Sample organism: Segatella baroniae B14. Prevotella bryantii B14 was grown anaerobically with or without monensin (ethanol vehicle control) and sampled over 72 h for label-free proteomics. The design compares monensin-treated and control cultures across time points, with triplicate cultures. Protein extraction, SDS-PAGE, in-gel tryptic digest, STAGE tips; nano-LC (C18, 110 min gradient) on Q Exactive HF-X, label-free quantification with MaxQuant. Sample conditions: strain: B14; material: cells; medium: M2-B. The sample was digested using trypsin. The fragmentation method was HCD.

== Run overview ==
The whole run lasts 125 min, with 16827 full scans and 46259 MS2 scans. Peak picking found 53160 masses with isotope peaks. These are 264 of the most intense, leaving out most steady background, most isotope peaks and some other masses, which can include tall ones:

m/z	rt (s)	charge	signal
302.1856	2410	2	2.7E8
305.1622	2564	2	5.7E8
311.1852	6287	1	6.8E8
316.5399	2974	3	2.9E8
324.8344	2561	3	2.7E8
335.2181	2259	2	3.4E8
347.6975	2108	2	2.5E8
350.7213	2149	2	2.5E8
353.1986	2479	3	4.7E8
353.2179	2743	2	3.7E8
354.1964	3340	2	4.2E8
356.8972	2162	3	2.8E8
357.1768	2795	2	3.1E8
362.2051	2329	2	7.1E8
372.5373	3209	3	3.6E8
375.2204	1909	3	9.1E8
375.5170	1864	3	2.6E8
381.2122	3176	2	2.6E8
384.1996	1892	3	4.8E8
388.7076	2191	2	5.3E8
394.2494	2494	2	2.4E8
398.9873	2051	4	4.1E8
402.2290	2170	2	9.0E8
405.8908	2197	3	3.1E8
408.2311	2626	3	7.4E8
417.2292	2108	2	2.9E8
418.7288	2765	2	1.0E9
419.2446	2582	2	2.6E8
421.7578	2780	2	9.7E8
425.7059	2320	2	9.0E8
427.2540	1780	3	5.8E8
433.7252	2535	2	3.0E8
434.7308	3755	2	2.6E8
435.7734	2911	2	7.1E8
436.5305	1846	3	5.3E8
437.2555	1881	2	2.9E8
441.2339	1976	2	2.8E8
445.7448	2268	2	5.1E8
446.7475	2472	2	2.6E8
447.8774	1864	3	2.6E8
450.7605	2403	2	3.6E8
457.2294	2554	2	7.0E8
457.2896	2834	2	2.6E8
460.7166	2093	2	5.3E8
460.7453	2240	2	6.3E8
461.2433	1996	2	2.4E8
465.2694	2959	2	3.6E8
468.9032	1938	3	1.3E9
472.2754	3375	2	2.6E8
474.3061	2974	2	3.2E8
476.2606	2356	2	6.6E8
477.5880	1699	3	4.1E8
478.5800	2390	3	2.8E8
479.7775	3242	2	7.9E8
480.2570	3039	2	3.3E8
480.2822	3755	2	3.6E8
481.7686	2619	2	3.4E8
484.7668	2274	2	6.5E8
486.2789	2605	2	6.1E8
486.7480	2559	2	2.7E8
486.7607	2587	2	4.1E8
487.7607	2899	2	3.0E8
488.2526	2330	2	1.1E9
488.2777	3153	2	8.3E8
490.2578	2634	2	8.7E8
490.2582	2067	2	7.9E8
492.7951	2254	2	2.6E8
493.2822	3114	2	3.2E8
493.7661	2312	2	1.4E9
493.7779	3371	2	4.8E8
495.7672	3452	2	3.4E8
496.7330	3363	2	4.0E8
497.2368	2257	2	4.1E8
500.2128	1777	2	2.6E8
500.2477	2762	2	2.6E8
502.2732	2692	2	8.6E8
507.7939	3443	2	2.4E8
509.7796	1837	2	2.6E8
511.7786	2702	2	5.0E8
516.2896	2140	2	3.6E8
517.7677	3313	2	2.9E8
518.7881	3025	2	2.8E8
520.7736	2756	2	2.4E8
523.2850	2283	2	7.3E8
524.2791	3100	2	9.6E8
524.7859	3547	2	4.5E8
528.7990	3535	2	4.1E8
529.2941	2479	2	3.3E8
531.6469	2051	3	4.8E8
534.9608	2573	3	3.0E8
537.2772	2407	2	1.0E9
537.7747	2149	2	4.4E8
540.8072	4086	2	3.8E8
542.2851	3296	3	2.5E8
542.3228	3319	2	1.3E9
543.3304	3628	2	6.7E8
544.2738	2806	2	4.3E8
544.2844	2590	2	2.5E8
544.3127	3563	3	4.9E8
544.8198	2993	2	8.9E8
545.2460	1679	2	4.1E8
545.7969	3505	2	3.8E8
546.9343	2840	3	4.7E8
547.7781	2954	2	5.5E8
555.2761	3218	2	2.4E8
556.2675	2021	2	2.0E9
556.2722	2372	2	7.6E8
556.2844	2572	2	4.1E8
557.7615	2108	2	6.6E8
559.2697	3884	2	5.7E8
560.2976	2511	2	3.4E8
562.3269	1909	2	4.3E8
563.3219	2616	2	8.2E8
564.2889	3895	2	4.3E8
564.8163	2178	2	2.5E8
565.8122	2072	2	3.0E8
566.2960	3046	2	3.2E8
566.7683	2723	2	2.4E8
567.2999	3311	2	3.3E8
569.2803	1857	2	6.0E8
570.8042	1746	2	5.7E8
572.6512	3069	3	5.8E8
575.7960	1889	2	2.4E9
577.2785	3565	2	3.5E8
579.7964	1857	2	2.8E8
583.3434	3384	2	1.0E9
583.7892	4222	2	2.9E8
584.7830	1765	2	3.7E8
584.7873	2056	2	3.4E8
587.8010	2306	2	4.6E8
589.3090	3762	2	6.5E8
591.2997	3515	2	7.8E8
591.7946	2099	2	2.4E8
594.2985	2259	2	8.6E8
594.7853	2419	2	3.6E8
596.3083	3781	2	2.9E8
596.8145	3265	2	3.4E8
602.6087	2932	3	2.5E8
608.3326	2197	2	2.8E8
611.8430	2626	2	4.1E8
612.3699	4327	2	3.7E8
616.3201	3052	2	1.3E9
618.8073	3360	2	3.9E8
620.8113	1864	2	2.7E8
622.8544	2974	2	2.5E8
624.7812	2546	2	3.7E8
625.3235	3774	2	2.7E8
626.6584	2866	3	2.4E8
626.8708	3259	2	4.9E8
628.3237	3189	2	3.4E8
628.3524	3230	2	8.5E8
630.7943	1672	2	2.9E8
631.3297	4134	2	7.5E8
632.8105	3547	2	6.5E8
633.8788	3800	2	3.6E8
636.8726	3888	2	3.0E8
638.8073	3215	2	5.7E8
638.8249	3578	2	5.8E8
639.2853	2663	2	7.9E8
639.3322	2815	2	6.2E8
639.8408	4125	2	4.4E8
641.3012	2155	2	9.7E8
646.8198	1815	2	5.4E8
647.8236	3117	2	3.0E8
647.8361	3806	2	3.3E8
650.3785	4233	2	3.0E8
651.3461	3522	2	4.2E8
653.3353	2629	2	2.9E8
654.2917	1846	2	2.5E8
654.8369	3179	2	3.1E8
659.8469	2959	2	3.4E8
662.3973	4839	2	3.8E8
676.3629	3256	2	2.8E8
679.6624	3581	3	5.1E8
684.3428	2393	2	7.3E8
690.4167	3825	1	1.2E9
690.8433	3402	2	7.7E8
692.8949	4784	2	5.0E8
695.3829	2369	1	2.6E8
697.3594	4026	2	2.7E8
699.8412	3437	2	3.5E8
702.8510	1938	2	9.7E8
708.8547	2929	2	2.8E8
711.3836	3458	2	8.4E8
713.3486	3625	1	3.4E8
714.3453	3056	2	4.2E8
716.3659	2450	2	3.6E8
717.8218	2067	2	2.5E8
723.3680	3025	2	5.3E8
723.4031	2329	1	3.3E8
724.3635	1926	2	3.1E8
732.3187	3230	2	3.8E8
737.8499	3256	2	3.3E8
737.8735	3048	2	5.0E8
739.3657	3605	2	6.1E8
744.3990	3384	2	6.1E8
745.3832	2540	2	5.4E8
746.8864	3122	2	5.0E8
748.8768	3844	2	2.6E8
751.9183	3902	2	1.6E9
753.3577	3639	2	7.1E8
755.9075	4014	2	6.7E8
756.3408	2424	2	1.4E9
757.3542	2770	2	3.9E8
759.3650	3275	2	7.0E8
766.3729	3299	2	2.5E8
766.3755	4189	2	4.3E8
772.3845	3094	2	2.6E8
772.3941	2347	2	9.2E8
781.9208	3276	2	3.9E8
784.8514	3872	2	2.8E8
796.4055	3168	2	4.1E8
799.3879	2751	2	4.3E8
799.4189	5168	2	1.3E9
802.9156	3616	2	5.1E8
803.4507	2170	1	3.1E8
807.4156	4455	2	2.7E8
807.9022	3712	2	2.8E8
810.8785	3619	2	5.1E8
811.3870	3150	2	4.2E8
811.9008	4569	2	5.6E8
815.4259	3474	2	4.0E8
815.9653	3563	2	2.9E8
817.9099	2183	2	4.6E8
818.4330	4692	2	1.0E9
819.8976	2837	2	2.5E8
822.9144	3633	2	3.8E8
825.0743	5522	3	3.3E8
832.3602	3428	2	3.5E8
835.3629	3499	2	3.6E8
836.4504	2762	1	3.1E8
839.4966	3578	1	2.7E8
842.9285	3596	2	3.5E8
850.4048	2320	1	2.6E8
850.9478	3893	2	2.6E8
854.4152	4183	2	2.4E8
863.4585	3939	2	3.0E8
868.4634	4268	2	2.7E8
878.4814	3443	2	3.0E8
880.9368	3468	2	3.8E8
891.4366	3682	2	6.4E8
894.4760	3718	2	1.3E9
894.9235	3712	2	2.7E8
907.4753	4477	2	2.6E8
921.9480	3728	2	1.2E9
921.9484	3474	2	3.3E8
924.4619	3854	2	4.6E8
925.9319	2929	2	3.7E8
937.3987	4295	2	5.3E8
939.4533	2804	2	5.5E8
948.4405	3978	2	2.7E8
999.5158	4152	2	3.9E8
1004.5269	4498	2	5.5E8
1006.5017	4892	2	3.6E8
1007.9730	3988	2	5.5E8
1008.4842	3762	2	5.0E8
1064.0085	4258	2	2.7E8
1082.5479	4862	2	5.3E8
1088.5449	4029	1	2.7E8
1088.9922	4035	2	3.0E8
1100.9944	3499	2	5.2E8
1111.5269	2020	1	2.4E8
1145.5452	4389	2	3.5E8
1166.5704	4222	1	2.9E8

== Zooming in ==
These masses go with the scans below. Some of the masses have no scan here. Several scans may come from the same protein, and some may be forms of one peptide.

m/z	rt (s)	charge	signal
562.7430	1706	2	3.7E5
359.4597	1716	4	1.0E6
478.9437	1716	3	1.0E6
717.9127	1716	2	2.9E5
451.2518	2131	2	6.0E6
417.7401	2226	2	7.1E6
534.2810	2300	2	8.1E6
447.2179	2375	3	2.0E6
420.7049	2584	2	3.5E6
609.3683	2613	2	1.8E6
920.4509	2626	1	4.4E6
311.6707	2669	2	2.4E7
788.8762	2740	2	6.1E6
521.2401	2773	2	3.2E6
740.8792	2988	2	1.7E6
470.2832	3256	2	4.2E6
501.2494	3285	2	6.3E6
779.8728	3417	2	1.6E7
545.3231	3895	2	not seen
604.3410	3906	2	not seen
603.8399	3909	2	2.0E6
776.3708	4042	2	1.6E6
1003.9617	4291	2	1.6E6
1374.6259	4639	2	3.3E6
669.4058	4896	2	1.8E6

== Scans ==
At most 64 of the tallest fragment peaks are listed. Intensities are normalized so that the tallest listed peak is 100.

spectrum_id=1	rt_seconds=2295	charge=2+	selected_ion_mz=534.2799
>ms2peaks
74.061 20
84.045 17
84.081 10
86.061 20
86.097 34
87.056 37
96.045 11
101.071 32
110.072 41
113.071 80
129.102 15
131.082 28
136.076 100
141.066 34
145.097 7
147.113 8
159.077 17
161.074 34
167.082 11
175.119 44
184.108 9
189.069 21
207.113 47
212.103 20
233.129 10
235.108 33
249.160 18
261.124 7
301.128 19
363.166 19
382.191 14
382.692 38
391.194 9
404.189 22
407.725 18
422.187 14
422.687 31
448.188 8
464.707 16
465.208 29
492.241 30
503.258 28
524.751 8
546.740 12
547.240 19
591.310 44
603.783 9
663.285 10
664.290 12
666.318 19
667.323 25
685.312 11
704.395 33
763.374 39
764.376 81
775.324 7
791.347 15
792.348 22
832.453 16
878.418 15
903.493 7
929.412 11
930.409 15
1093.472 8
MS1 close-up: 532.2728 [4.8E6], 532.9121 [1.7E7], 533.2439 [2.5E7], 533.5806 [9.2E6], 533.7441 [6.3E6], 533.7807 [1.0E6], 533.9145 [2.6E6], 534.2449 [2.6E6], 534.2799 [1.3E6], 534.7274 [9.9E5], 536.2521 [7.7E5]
Peak annotations: y1 +R 175.119; y3 +SE 391.194; y4 +T 492.241; y5 +V 591.310; y6 +I 704.395; y7 +Q 832.453; y8 +A 903.493; b2 +YA 235.108; b3 +Q 363.166; y7-H2O^2 407.725; a2 207.113; T immonium 74.061; E-H2O immonium 84.045; L/I immonium 86.097; Q immonium 101.071; Y immonium 136.076
Best match: YAQIVTSER as its M+1 isotope (0.99)

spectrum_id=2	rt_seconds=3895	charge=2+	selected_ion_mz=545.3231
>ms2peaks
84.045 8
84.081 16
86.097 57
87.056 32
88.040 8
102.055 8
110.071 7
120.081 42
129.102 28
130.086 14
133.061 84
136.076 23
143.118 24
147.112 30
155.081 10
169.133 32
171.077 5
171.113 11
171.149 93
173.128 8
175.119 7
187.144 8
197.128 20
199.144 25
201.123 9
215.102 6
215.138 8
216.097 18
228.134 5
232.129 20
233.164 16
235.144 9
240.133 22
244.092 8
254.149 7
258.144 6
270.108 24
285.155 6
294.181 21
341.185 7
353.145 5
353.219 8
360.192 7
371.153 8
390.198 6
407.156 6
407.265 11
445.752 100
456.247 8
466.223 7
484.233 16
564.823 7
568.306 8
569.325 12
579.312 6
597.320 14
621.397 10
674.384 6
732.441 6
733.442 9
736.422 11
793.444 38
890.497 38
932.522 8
Peak annotations: y1 +K 147.112; y2 +F 294.181; y3 +L 407.265; y5 +TL 621.397; y6 +D 736.422; y7 +G 793.444; y8 +P 890.497; y8^2 445.752; b2 +VV 199.144; b4 +PG 353.219; y1-H2O 129.102; y1-NH3 130.086; a2 171.149; int. PG 155.081; int. VP-CO 169.133; int. TL-CO 187.144; int. VP 197.128; int. TL 215.138; int. VPG 254.149; int. PGD 270.108; int. PGDT 371.153; int. PGDTLL 597.320; K-NH3 immonium 84.081; L/I immonium 86.097; D immonium 88.040; F immonium 120.081
Best match: VVPGDTLLFK as its M+1 isotope (0.99)

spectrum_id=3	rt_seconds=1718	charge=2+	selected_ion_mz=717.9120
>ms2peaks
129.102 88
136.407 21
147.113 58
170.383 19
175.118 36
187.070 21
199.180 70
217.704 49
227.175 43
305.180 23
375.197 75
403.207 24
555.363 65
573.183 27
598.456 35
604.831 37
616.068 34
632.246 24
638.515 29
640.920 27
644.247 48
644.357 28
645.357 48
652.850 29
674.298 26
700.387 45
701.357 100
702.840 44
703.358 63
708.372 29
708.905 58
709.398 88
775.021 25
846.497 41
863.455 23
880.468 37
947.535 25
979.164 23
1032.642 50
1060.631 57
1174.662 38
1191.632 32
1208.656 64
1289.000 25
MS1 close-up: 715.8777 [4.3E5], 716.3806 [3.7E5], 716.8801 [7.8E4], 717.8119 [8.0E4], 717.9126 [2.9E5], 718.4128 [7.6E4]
Peak annotations: y1 +K 147.113; y3 +NN 375.197; y8 880.468; y11 +ATR 1208.656; y11^2 604.831; b2 +II 227.175; b5 +ATR 555.363; b8 +PGH 846.497; b9 +T 947.535; b10 +I 1060.631; b11 +N 1174.662; y1-H2O 129.102; y6-H2O 708.372; y11-NH3 1191.632; y12-NH3^2 652.850; a2 199.180; parent-H2O^2 708.905; parent-NH3^2 709.398
Best match: IIATRPGHTINNK (0.99)

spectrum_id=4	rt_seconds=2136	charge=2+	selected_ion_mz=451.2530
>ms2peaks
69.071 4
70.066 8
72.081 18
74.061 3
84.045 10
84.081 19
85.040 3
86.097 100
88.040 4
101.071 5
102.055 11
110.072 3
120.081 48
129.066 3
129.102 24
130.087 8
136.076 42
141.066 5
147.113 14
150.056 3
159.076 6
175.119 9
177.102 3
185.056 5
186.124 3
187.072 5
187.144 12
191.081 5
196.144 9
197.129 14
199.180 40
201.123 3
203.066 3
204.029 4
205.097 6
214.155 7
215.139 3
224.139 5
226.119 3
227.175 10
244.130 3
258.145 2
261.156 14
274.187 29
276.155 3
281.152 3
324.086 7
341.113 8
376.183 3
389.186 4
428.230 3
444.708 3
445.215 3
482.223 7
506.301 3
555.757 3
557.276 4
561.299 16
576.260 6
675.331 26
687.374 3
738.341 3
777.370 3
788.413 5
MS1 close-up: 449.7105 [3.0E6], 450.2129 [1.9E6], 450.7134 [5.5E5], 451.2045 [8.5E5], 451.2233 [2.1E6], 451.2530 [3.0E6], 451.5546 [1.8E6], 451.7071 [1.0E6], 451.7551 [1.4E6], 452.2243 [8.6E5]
Peak annotations: y1 +K 147.113; y6 675.331; y7 +I 788.413; b2 +LI 227.175; y1-H2O 129.102; y1-NH3 130.087; a2 199.180; E-H2O immonium 84.045; K-NH3 immonium 84.081; L/I immonium 86.097; D immonium 88.040; E immonium 102.055
Best match: LINDEGIK (0.70)

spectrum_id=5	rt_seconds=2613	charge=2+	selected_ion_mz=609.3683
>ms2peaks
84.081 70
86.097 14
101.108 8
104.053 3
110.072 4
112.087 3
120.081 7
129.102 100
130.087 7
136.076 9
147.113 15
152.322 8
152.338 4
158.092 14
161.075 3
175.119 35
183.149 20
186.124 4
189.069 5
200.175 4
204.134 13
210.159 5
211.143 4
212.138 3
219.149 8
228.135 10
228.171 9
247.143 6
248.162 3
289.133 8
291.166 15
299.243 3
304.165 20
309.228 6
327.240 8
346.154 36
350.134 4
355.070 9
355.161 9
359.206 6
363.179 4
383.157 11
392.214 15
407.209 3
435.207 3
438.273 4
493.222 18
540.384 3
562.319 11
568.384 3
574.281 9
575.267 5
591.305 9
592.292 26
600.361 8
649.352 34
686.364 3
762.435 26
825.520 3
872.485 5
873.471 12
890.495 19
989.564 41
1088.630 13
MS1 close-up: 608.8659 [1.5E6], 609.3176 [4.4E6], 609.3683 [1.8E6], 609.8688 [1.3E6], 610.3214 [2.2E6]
Peak annotations: y1 +K 147.113; y8 890.495; y9 +V 989.564; y10 +V 1088.630; b2 +KV 228.171; b3 +V 327.240; y1-H2O 129.102; y1-NH3 130.087; y8-H2O 872.485; y8-NH3 873.471; b2-H2O 210.159; b2-NH3 211.143; b3-H2O 309.228; a1 101.108; a2 200.175; a3 299.243; parent-NH3^2 600.361; K-NH3 immonium 84.081; L/I immonium 86.097; F immonium 120.081
Best match: KVVPGDTLLFK as its M+1 isotope (0.80)

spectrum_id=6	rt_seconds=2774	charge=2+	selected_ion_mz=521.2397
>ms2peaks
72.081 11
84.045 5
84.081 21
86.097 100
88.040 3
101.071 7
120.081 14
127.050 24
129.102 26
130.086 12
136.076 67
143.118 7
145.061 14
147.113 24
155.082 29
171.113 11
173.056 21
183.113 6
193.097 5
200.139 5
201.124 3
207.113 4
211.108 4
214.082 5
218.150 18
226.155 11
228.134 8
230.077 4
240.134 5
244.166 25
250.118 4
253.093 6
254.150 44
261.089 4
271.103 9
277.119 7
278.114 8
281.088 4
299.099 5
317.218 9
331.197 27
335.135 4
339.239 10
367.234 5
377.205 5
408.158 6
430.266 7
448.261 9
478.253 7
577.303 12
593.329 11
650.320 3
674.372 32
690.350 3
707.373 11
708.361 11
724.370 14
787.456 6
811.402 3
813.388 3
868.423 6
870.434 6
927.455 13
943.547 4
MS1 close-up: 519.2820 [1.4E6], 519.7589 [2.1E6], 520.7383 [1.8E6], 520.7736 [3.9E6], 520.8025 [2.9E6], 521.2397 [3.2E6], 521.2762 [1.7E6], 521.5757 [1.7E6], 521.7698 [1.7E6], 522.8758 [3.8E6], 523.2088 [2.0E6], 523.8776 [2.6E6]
Peak annotations: y1 +K 147.113; y2 +A 218.150; y3 +V 317.218; y4 +M 448.261; y5 +E 577.303; y6 +F 724.370; y7 +S 811.402; y8 +G 868.423; b2 +GD 173.056; b3 +G 230.077; y1-H2O 129.102; y1-NH3 130.086; y2-H2O 200.139; y2-NH3 201.124; b4-H2O 299.099; a2 145.061; int. FEM 408.158; V immonium 72.081; E-H2O immonium 84.045; K-NH3 immonium 84.081; D immonium 88.040; F immonium 120.081
Best match: GDGSFEMVAK as its M+1 isotope (0.99)

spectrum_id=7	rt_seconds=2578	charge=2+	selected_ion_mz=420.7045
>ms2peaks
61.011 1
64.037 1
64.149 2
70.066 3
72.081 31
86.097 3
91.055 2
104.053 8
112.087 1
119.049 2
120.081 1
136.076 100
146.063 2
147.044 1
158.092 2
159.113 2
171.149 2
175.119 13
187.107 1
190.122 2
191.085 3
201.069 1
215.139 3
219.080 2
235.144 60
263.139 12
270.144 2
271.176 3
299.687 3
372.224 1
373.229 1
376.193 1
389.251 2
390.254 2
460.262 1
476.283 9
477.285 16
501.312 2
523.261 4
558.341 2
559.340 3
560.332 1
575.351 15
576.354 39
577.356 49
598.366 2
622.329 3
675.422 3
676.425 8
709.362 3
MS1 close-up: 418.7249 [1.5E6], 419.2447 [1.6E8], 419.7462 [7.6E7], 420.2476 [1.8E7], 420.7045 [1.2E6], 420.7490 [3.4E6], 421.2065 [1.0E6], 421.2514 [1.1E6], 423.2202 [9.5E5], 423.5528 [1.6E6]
Peak annotations: y1 +R 175.119; y3 +NS 376.193; y4 +F 523.261; y5 +V 622.329; y6 +S 709.362; b2 +MS 219.080; y1-NH3 158.092; b2-H2O 201.069; a2 191.085; V immonium 72.081; M immonium 104.053; R-NH3 immonium 112.087; F immonium 120.081
Best match: MSVFNSR (0.99)

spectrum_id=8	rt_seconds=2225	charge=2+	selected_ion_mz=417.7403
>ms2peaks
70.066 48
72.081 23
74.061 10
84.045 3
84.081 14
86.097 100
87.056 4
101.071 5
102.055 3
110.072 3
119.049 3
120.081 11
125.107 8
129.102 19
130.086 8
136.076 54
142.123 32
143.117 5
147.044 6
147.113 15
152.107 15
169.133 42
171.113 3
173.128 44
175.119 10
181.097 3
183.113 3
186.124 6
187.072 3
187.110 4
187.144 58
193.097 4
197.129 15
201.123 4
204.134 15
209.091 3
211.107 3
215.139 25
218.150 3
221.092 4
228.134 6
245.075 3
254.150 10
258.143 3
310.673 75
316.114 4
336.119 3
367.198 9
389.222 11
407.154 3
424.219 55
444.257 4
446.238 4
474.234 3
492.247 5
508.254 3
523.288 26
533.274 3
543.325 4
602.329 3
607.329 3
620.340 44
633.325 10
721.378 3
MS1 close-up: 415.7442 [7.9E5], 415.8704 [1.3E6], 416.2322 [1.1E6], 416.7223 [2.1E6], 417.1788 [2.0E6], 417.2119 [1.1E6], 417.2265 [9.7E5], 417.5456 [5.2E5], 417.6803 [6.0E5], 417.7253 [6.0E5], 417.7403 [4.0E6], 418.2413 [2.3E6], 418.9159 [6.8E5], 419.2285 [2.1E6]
Peak annotations: y1 +K 147.113; y2 +G 204.134; y3 +Y 367.198; y4 +G 424.219; y5 +V 523.288; y6 +P 620.340; y6^2 310.673; b2 +LT 215.139; y1-H2O 129.102; y1-NH3 130.086; y2-H2O 186.124; y2-NH3 187.110; b2-H2O 197.129; a2 187.144; int. GY-CO 193.097; int. GY 221.092; int. PVG 254.150; int. PVGYG 474.234; P immonium 70.066; V immonium 72.081; T immonium 74.061; K-NH3 immonium 84.081; L/I immonium 86.097; Y immonium 136.076
Best match: LTPVGYGK (0.99)

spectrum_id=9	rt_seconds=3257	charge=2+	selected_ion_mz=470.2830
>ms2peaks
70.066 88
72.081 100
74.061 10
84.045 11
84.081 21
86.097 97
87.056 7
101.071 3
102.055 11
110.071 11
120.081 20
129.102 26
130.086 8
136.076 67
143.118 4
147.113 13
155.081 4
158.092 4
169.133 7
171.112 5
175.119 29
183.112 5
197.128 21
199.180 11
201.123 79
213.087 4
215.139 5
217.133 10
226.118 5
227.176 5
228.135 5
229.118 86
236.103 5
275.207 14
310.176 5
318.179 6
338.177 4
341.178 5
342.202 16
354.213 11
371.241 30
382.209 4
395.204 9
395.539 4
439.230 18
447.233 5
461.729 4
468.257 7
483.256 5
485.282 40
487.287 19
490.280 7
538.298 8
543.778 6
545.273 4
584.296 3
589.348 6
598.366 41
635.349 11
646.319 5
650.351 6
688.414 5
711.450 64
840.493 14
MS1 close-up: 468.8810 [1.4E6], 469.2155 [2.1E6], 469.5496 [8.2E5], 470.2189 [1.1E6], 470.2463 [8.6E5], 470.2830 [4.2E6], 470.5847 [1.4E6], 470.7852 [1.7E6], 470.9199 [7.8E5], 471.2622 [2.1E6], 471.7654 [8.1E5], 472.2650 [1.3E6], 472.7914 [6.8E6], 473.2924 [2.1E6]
Peak annotations: y1 +R 175.119; y3 +PV 371.241; y4 +N 485.282; y5 +L 598.366; y6 +L 711.450; y7 +E 840.493; b2 +VE 229.118; b3 +L 342.202; y1-NH3 158.092; y3-NH3 354.213; y4-NH3 468.257; a2 201.123; int. PV-CO 169.133; int. PV 197.128; int. LL-CO 199.180; int. LL 227.176; int. LN 228.135; P immonium 70.066; V immonium 72.081; E-H2O immonium 84.045; L/I immonium 86.097; N immonium 87.056; E immonium 102.055
Best match: VELLNPVR (0.99)
Another precursor seems to contribute: TPGLNYLYPDKK, charge 3, m/z 470.25; its peaks: y1 147.113; y2 275.207; b5 483.256; y4 487.287; b6 646.319; y5 650.351

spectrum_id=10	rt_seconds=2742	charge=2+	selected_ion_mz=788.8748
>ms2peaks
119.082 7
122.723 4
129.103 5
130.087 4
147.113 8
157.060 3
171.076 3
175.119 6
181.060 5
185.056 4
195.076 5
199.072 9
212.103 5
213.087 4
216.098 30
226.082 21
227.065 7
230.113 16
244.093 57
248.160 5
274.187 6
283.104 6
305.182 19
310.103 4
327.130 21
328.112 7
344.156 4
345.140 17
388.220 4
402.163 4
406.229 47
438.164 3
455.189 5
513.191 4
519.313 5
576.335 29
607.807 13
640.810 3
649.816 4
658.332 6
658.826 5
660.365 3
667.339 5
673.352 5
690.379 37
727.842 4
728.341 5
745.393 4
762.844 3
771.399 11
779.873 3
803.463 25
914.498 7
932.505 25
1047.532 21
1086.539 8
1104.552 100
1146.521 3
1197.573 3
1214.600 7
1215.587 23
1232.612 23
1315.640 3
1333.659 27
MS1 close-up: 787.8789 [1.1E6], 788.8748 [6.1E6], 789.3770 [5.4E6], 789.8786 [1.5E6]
Peak annotations: y1 +K 147.113; y2 +T 248.160; y3 +G 305.182; y4 +T 406.229; y5 +I 519.313; y6 +G 576.335; y7 +N 690.379; y8 +L 803.463; y9 +E 932.505; y10 +D 1047.532; y11 +G 1104.552; y12 +Q 1232.612; y13 +T 1333.659; y13^2 667.339; b2 +NE 244.093; b3 +T 345.140; y1-H2O 129.103; y1-NH3 130.087; y4-H2O 388.220; y7-NH3 673.352; y9-H2O 914.498; y11-H2O 1086.539; y12-H2O 1214.600; y12-NH3 1215.587; y12-H2O^2 607.807; y13-H2O 1315.640; y13-H2O^2 658.332; y13-NH3^2 658.826; b2-H2O 226.082; b2-NH3 227.065; b3-H2O 327.130; b3-NH3 328.112; b4-H2O 455.189; b5-NH3 513.191; a2 216.098; parent-H2O^2 779.873; int. TQ-H2O 212.103; int. TQ 230.113; int. TQGD 402.163
Best match: NETQGDELNGITGTK (0.99)

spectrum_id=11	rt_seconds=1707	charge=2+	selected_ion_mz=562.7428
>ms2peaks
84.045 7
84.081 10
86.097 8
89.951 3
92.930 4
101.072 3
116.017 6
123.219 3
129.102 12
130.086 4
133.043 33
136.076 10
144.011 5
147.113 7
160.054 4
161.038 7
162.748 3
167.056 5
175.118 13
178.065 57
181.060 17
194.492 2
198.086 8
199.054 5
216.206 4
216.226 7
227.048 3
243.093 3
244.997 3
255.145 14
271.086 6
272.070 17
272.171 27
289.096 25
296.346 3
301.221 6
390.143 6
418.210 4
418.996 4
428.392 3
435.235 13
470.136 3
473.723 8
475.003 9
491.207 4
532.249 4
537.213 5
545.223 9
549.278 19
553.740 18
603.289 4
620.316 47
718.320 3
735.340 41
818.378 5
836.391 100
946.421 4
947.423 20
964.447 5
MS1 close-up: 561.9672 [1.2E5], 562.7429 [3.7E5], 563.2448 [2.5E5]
Peak annotations: y1 +R 175.118; y2 +P 272.171; y3 +Y 435.235; y4 +N 549.278; y5 +A 620.316; y6 +D 735.340; y7 +T 836.391; y8 +Q 964.447; b2 +C(+57.02)Q 289.096; b3 +T 390.143; y2-NH3 255.145; y3-NH3 418.210; y4-NH3 532.249; y5-NH3 603.289; y6-NH3 718.320; y7-H2O 818.378; y8-NH3 947.423; y8-H2O^2 473.723; b2-H2O 271.086; b2-NH3 272.070; a1 133.043; parent-H2O^2 553.740; Q-NH3 immonium 84.045; Q immonium 101.072; Y immonium 136.076
Best match: C(+57.02)QTDANYPR (0.99)

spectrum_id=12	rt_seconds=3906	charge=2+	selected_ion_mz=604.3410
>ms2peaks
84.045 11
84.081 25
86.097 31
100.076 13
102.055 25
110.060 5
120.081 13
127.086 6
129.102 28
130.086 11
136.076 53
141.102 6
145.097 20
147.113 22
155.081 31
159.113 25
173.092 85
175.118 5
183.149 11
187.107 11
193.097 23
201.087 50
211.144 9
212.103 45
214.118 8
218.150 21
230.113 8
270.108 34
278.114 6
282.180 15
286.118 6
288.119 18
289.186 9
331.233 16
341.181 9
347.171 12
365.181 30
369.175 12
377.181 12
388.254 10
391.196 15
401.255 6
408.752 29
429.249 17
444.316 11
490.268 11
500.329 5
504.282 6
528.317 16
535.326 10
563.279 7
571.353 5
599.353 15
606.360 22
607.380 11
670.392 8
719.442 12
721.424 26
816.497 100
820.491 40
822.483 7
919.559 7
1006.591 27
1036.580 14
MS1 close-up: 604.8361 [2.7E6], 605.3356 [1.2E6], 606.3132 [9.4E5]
Peak annotations: y1 +K 147.113; y2 +A 218.150; y3 +I 331.233; y4 +L 444.316; y5 +Y 607.380; y6 +N 721.424; y7 +V 820.491; y8 +V 919.559; y9 +S 1006.591; b2 +AE 201.087; b3 +S 288.119; y1-H2O 129.102; y1-NH3 130.086; b3-H2O 270.108; b4-H2O 369.175; a2 173.092; int. VNY 377.181; int. NYL 391.196; int. VNYL 490.268; int. NYLI 504.282; E-H2O immonium 84.045; K-NH3 immonium 84.081; L/I immonium 86.097; E immonium 102.055; Y immonium 136.076
Best match: AESVVNYLIAK as its M+1 isotope (0.99)

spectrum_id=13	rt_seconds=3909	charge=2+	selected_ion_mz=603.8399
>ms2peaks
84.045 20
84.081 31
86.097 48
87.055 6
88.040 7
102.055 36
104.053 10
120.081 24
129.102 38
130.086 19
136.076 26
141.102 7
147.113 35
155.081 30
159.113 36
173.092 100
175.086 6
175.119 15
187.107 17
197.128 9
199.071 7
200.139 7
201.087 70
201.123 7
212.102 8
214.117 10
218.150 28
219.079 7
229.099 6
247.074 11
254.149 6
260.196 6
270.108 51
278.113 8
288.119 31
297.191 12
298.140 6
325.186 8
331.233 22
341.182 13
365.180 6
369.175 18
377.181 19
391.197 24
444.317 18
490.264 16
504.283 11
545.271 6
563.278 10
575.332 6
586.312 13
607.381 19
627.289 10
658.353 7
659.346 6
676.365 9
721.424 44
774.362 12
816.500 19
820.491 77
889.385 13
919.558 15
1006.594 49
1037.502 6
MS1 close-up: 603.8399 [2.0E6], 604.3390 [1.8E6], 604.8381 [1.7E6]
Peak annotations: y1 +K 147.113; y2 +A 218.150; y3 +I 331.233; y4 +L 444.317; y5 +Y 607.381; y6 +N 721.424; y7 +V 820.491; y8 +V 919.558; y9 +S 1006.594; b2 +AE 201.087; b3 +S 288.119; y1-H2O 129.102; y1-NH3 130.086; y2-H2O 200.139; y2-NH3 201.123; b3-H2O 270.108; b4-H2O 369.175; a2 173.092; int. SV-CO 159.113; int. SV 187.107; int. VN 214.117; int. NY 278.113; int. VNY 377.181; int. NYL 391.197; int. VNYL 490.264; int. NYLI 504.283; E-H2O immonium 84.045; K-NH3 immonium 84.081; L/I immonium 86.097; N immonium 87.055; E immonium 102.055; Y immonium 136.076
Best match: AESVVNYLIAK (0.99)

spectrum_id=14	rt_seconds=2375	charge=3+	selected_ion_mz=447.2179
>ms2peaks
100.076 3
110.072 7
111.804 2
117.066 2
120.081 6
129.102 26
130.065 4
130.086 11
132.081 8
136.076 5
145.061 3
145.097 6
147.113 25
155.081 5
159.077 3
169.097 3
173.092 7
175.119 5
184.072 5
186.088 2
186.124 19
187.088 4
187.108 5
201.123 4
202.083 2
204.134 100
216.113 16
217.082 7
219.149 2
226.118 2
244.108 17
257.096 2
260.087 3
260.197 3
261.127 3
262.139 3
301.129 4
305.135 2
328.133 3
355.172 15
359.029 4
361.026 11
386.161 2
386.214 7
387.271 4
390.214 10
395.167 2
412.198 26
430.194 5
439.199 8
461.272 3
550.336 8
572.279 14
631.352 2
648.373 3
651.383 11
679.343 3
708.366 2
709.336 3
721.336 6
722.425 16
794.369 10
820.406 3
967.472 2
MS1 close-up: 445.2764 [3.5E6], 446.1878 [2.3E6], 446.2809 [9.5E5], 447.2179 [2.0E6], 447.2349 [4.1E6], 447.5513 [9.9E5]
Peak annotations: y1 +K 147.113; y2 +D 262.139; y6 721.336; y7 +V 820.406; y8 +F 967.472; b2 +SG 145.061; b3 +D 260.087; y1-H2O 129.102; y1-NH3 130.086; a2 117.066; F immonium 120.081
Best match: SGDIFVSEKDDK (0.90)

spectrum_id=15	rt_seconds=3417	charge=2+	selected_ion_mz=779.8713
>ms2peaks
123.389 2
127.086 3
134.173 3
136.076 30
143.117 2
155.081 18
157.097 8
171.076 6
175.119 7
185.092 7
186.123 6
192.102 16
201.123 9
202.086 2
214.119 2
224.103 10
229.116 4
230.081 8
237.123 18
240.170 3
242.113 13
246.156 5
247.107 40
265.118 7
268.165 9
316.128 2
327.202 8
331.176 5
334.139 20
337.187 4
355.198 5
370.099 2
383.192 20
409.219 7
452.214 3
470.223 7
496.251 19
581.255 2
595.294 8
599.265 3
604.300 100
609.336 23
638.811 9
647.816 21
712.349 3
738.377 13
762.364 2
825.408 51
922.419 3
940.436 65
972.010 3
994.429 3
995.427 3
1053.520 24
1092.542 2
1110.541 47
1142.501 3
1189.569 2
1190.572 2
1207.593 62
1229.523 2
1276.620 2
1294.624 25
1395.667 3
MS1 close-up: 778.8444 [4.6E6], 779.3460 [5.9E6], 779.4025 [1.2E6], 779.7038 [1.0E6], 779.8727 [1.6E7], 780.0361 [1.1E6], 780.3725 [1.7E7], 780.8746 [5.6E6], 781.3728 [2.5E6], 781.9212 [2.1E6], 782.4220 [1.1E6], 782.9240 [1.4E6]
Peak annotations: y1 +R 175.119; y2 +A 246.156; y3 +Y 409.219; y4 +S 496.251; y5 +L 609.336; y6 +E 738.377; y7 +S 825.408; y8 +D 940.436; y9 +L 1053.520; y10 +G 1110.541; y11 +P 1207.593; y11^2 604.300; y12 +S 1294.624; y12^2 647.816; y13 +T 1395.667; b2 +YT 265.118; y8-H2O 922.419; y11-NH3 1190.572; y11-H2O^2 595.294; y12-H2O 1276.620; y12-H2O^2 638.811; b2-H2O 247.107; b3-H2O 334.139; a2 237.123; int. PG-CO 127.086; int. PG 155.081; int. SP-CO 157.097; int. SP 185.092; int. LS 201.123; int. SPG-H2O 224.103; int. LD 229.116; int. SPG 242.113; int. PGL 268.165; int. SPGL 355.198; int. PGLD 383.192; int. PGLDS 470.223; int. PGLDSE 599.265; Y immonium 136.076
Best match: YTSPGLDSELSYAR (0.99)

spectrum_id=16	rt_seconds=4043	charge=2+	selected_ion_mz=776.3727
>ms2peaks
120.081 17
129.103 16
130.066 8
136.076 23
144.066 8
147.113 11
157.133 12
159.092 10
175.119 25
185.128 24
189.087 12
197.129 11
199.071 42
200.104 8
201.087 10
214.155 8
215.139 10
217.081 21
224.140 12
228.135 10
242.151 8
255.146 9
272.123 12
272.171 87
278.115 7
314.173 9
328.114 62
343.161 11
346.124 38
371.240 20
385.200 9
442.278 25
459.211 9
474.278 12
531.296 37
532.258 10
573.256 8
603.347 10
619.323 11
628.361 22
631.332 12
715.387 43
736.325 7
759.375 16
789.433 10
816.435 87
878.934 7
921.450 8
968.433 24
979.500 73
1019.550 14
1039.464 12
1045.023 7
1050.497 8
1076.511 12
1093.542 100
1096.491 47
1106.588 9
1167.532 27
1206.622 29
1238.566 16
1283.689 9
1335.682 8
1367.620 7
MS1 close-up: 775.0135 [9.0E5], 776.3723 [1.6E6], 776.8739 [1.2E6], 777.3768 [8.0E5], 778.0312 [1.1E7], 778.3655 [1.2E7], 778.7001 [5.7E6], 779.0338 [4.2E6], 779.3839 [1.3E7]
Peak annotations: y1 +R 175.119; y2 +P 272.171; y3 +V 371.240; y4 +A 442.278; y5 +W 628.361; y6 +S 715.387; y7 +T 816.435; y8 +Y 979.500; y9 +N 1093.542; y10 +L 1206.622; y11 +E 1335.682; b2 +DT 217.081; b3 +E 346.124; b4 +L 459.211; b5 +N 573.256; y2-NH3 255.146; y9-NH3 1076.511; b2-H2O 199.071; b3-H2O 328.114; a2 189.087; int. VP 197.129; int. LN 228.135; int. NY 278.115; Y immonium 136.076; W immonium 159.092
Best match: DTELNYTSWAVPR (0.99)

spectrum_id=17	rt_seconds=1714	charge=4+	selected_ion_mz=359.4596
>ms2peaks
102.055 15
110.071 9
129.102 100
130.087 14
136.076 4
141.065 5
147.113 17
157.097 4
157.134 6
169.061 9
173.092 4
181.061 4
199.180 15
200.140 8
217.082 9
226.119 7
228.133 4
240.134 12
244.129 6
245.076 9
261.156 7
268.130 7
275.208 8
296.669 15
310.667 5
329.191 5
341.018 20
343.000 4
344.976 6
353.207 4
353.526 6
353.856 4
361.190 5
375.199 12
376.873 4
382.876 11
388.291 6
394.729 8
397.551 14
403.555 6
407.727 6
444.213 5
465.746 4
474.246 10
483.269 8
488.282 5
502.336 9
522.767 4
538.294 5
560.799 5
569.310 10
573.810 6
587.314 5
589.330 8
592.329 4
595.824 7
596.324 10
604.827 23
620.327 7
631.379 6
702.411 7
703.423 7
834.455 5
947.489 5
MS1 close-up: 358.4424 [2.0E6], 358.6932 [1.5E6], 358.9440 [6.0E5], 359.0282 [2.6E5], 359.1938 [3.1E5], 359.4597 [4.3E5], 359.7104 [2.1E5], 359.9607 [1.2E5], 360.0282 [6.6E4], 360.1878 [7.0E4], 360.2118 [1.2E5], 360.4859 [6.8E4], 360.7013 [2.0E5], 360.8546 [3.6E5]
Same neutral mass as scan 3, at another charge and at about the same time. Shared peaks include scan 3's y1, y3 and y11^2.
Peak annotations: y1 +K 147.113; y2 +N 261.156; y3 +N 375.199; y4 +I 488.282; y5 +T 589.330; y10^2 569.310; y11^2 +A 604.827; y11^3 403.555; y1-H2O 129.102; y1-NH3 130.087; y2-NH3 244.129; y10-NH3^2 560.799; y11-H2O^2 595.824; a2 199.180; int. ATR 329.191; H immonium 110.071; y11-H2O^2 isotope 596.324
Best match: IIATRPGHTINNK (0.99)

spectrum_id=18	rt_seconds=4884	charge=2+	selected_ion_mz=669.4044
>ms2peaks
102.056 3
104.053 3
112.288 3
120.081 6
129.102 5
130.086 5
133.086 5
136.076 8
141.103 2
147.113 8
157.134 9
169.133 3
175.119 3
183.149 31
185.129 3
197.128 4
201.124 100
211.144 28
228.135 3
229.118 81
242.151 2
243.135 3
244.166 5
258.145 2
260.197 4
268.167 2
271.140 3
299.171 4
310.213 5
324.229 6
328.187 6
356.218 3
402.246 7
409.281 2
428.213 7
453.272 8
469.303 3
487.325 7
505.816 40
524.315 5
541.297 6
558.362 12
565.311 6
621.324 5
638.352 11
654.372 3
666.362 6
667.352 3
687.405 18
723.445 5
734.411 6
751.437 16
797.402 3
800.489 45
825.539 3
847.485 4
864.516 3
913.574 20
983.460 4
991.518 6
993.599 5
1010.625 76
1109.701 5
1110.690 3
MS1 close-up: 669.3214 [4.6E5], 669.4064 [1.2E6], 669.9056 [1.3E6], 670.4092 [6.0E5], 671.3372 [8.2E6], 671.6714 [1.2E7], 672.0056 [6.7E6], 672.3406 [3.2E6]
Peak annotations: y1 +K 147.113; y2 +I 260.197; y4 +NL 487.325; y5 +A 558.362; y6 +E 687.405; y7 +L 800.489; y8 +L 913.574; y9 +P 1010.625; y9^2 505.816; y10 +V 1109.701; b2 +DI 229.118; b3 +V 328.187; y1-H2O 129.102; y1-NH3 130.086; y9-NH3 993.599; a2 201.124; int. VP-CO 169.133; int. PL-CO 183.149; int. VP 197.128; int. PL 211.144; int. NL 228.135; int. LE 243.135; int. ANL 299.171; int. IVP 310.213; int. PLL 324.229; int. LLE 356.218; int. LEAN 428.213; int. PLLE 453.272; int. PLLEAN 638.352; E immonium 102.056
Best match: DIVPLLEANLIK (0.99)

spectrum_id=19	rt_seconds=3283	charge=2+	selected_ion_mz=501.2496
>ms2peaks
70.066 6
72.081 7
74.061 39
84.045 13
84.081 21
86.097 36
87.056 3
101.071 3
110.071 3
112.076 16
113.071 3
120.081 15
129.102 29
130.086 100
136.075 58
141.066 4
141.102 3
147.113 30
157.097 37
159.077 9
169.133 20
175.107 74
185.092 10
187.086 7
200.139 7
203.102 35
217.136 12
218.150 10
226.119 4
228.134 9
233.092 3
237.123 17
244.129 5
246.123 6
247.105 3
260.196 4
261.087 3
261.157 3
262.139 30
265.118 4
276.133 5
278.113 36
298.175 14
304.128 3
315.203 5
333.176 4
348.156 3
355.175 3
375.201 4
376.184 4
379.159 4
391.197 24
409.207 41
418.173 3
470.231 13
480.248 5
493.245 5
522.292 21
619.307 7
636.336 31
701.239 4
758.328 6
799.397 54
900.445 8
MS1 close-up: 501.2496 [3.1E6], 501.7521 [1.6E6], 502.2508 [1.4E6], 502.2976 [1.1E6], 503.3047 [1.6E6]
Peak annotations: y1 +K 147.113; y2 +D 262.139; y3 +F 409.207; y4 +L 522.292; y5 +N 636.336; y6 +Y 799.397; y7 +T 900.445; b2 +TT 203.102; y1-H2O 129.102; y1-NH3 130.086; y2-H2O 244.129; y3-H2O 391.197; y5-NH3 619.307; b2-H2O 185.092; b3-H2O 348.156; a1 74.061; a2 175.107; int. NL-CO 200.139; int. NL 228.134; int. TY-CO 237.123; int. TY-H2O 247.105; int. LF 261.157; int. TY 265.118; int. YN 278.113; int. NLF 375.201; int. LFD 376.184; int. TYN 379.159; K-NH3 immonium 84.081; L/I immonium 86.097; N immonium 87.056; F immonium 120.081; Y immonium 136.075
Best match: TTYNLFDK (0.99)

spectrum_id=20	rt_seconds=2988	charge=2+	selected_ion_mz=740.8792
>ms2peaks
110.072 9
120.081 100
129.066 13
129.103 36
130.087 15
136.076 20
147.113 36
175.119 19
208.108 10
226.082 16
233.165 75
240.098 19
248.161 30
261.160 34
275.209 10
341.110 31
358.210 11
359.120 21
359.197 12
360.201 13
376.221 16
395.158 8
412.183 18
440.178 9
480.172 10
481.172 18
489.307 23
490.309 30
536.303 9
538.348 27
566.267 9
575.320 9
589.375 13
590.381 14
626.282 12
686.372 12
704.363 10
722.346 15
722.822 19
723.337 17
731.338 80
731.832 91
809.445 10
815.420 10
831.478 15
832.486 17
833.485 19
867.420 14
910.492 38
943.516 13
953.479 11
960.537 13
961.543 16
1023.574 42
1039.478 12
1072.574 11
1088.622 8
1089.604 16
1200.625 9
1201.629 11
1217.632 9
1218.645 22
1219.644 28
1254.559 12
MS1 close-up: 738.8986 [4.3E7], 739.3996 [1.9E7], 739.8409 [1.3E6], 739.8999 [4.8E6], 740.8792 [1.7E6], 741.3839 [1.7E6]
Peak annotations: y1 +K 147.113; y2 +K 275.209; y6 809.445; y7 +T 910.492; y8 +L 1023.574; b3 +END 359.120; y1-H2O 129.103; y1-NH3 130.087; b2-H2O 226.082; b3-H2O 341.110; b4-H2O 440.178; Y immonium 136.076
Best match: ENDVLTEEYIKK (0.99)

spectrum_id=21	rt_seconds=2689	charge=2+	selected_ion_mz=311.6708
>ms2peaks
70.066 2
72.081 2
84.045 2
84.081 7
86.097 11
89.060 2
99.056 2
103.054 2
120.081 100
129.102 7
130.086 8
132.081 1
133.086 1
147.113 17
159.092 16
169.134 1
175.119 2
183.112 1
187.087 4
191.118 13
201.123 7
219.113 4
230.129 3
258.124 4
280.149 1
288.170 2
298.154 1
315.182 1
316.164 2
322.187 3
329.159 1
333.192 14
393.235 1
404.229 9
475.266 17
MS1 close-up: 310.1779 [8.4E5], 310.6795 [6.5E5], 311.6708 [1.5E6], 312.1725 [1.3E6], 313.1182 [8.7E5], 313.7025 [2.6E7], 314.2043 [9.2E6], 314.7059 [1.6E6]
Peak annotations: no assignments
Best match: no peptide assigned

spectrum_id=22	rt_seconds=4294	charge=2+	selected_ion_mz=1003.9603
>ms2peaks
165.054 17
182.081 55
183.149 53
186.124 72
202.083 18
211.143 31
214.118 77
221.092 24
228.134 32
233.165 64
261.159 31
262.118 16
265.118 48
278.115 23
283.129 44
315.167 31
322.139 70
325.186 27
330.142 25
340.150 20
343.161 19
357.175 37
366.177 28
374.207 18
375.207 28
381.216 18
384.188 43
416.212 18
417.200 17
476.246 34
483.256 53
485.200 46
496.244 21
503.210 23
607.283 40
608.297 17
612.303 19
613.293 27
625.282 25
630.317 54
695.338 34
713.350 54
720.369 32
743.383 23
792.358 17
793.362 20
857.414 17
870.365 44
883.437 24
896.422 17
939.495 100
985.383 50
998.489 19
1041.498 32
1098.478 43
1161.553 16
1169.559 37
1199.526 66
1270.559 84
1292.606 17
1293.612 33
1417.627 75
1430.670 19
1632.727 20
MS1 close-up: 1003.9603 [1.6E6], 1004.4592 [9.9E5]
Peak annotations: y3 +YAK 381.216; y4 +D 496.244; y5 +E 625.282; y7 +NM 870.365; y8 +D 985.383; y9 +L 1098.478; y10 +T 1199.526; y11 +A 1270.559; y12 +F 1417.627; y14 +SQ 1632.727; b2 +FI 261.159; b3 +N 375.207; a2 233.165; int. INS 315.167; int. NSQ 330.142; int. LDN 343.161
Best match: FINSQFATLDNMEDYAK (0.99)

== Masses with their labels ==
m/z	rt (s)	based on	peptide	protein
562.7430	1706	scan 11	C(+57.02)QTDANYPR	Immunogenic 75 kDa protein PG4 (D8DVL3)
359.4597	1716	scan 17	IIATRPGHTINNK	lpxC
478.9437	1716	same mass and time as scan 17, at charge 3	IIATRPGHTINNK	lpxC
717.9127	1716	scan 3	IIATRPGHTINNK	lpxC
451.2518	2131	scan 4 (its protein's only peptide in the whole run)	LINDEGIK (uncertain)	topB, if the peptide is right (rests on one peptide)
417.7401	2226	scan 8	LTPVGYGK	Immunogenic 75 kDa protein PG4 (D8DVL3)
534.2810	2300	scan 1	YAQIVTSER as its M+1 isotope	Immunogenic 75 kDa protein PG4 (D8DVL3)
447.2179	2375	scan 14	SGDIFVSEKDDK	Immunogenic 75 kDa protein PG4 (D8DVL3)
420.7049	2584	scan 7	MSVFNSR	Immunogenic 75 kDa protein PG4 (D8DVL3)
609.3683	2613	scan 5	KVVPGDTLLFK as its M+1 isotope (uncertain)	lpxC, if the peptide is right
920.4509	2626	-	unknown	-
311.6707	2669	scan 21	unknown	-
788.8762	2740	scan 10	NETQGDELNGITGTK	Immunogenic 75 kDa protein PG4 (D8DVL3)
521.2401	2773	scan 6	GDGSFEMVAK as its M+1 isotope	Immunogenic 75 kDa protein PG4 (D8DVL3)
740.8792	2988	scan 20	ENDVLTEEYIKK	Immunogenic 75 kDa protein PG4 (D8DVL3)
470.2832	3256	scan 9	VELLNPVR	lpxC
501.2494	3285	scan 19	TTYNLFDK	Immunogenic 75 kDa protein PG4 (D8DVL3)
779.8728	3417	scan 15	YTSPGLDSELSYAR	Immunogenic 75 kDa protein PG4 (D8DVL3)
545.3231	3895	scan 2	VVPGDTLLFK as its M+1 isotope	lpxC
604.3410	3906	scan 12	AESVVNYLIAK as its M+1 isotope	Immunogenic 75 kDa protein PG4 (D8DVL3)
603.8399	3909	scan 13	AESVVNYLIAK	Immunogenic 75 kDa protein PG4 (D8DVL3)
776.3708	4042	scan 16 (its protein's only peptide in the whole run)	DTELNYTSWAVPR	Uncharacterized protein (D8DW10) (rests on one peptide)
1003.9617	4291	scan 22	FINSQFATLDNMEDYAK	lpxC
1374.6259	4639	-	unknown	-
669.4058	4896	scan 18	DIVPLLEANLIK	lpxC

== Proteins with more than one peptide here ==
- Scans 1, 6, 7, 8, 10, 11, 12, 13, 14, 15, 19 and 20: 11 peptides of Immunogenic 75 kDa protein PG4 (PBR_1619, D8DVL3, Segatella baroniae). These scans cover residues 90-103, 156-162, 185-211, 247-264, 462-471, 576-586, 593-600, 619-630 and 653-660 of its 689 residues.
- Scans 2, 3, 9, 17, 18 and 22: 5 peptides of Multifunctional fusion protein (lpxC, D8DWV2, Segatella baroniae). These scans cover residues 166-182, 195-206, 280-292 and 414-431 of its 461 residues. Scan 5 may belong here too.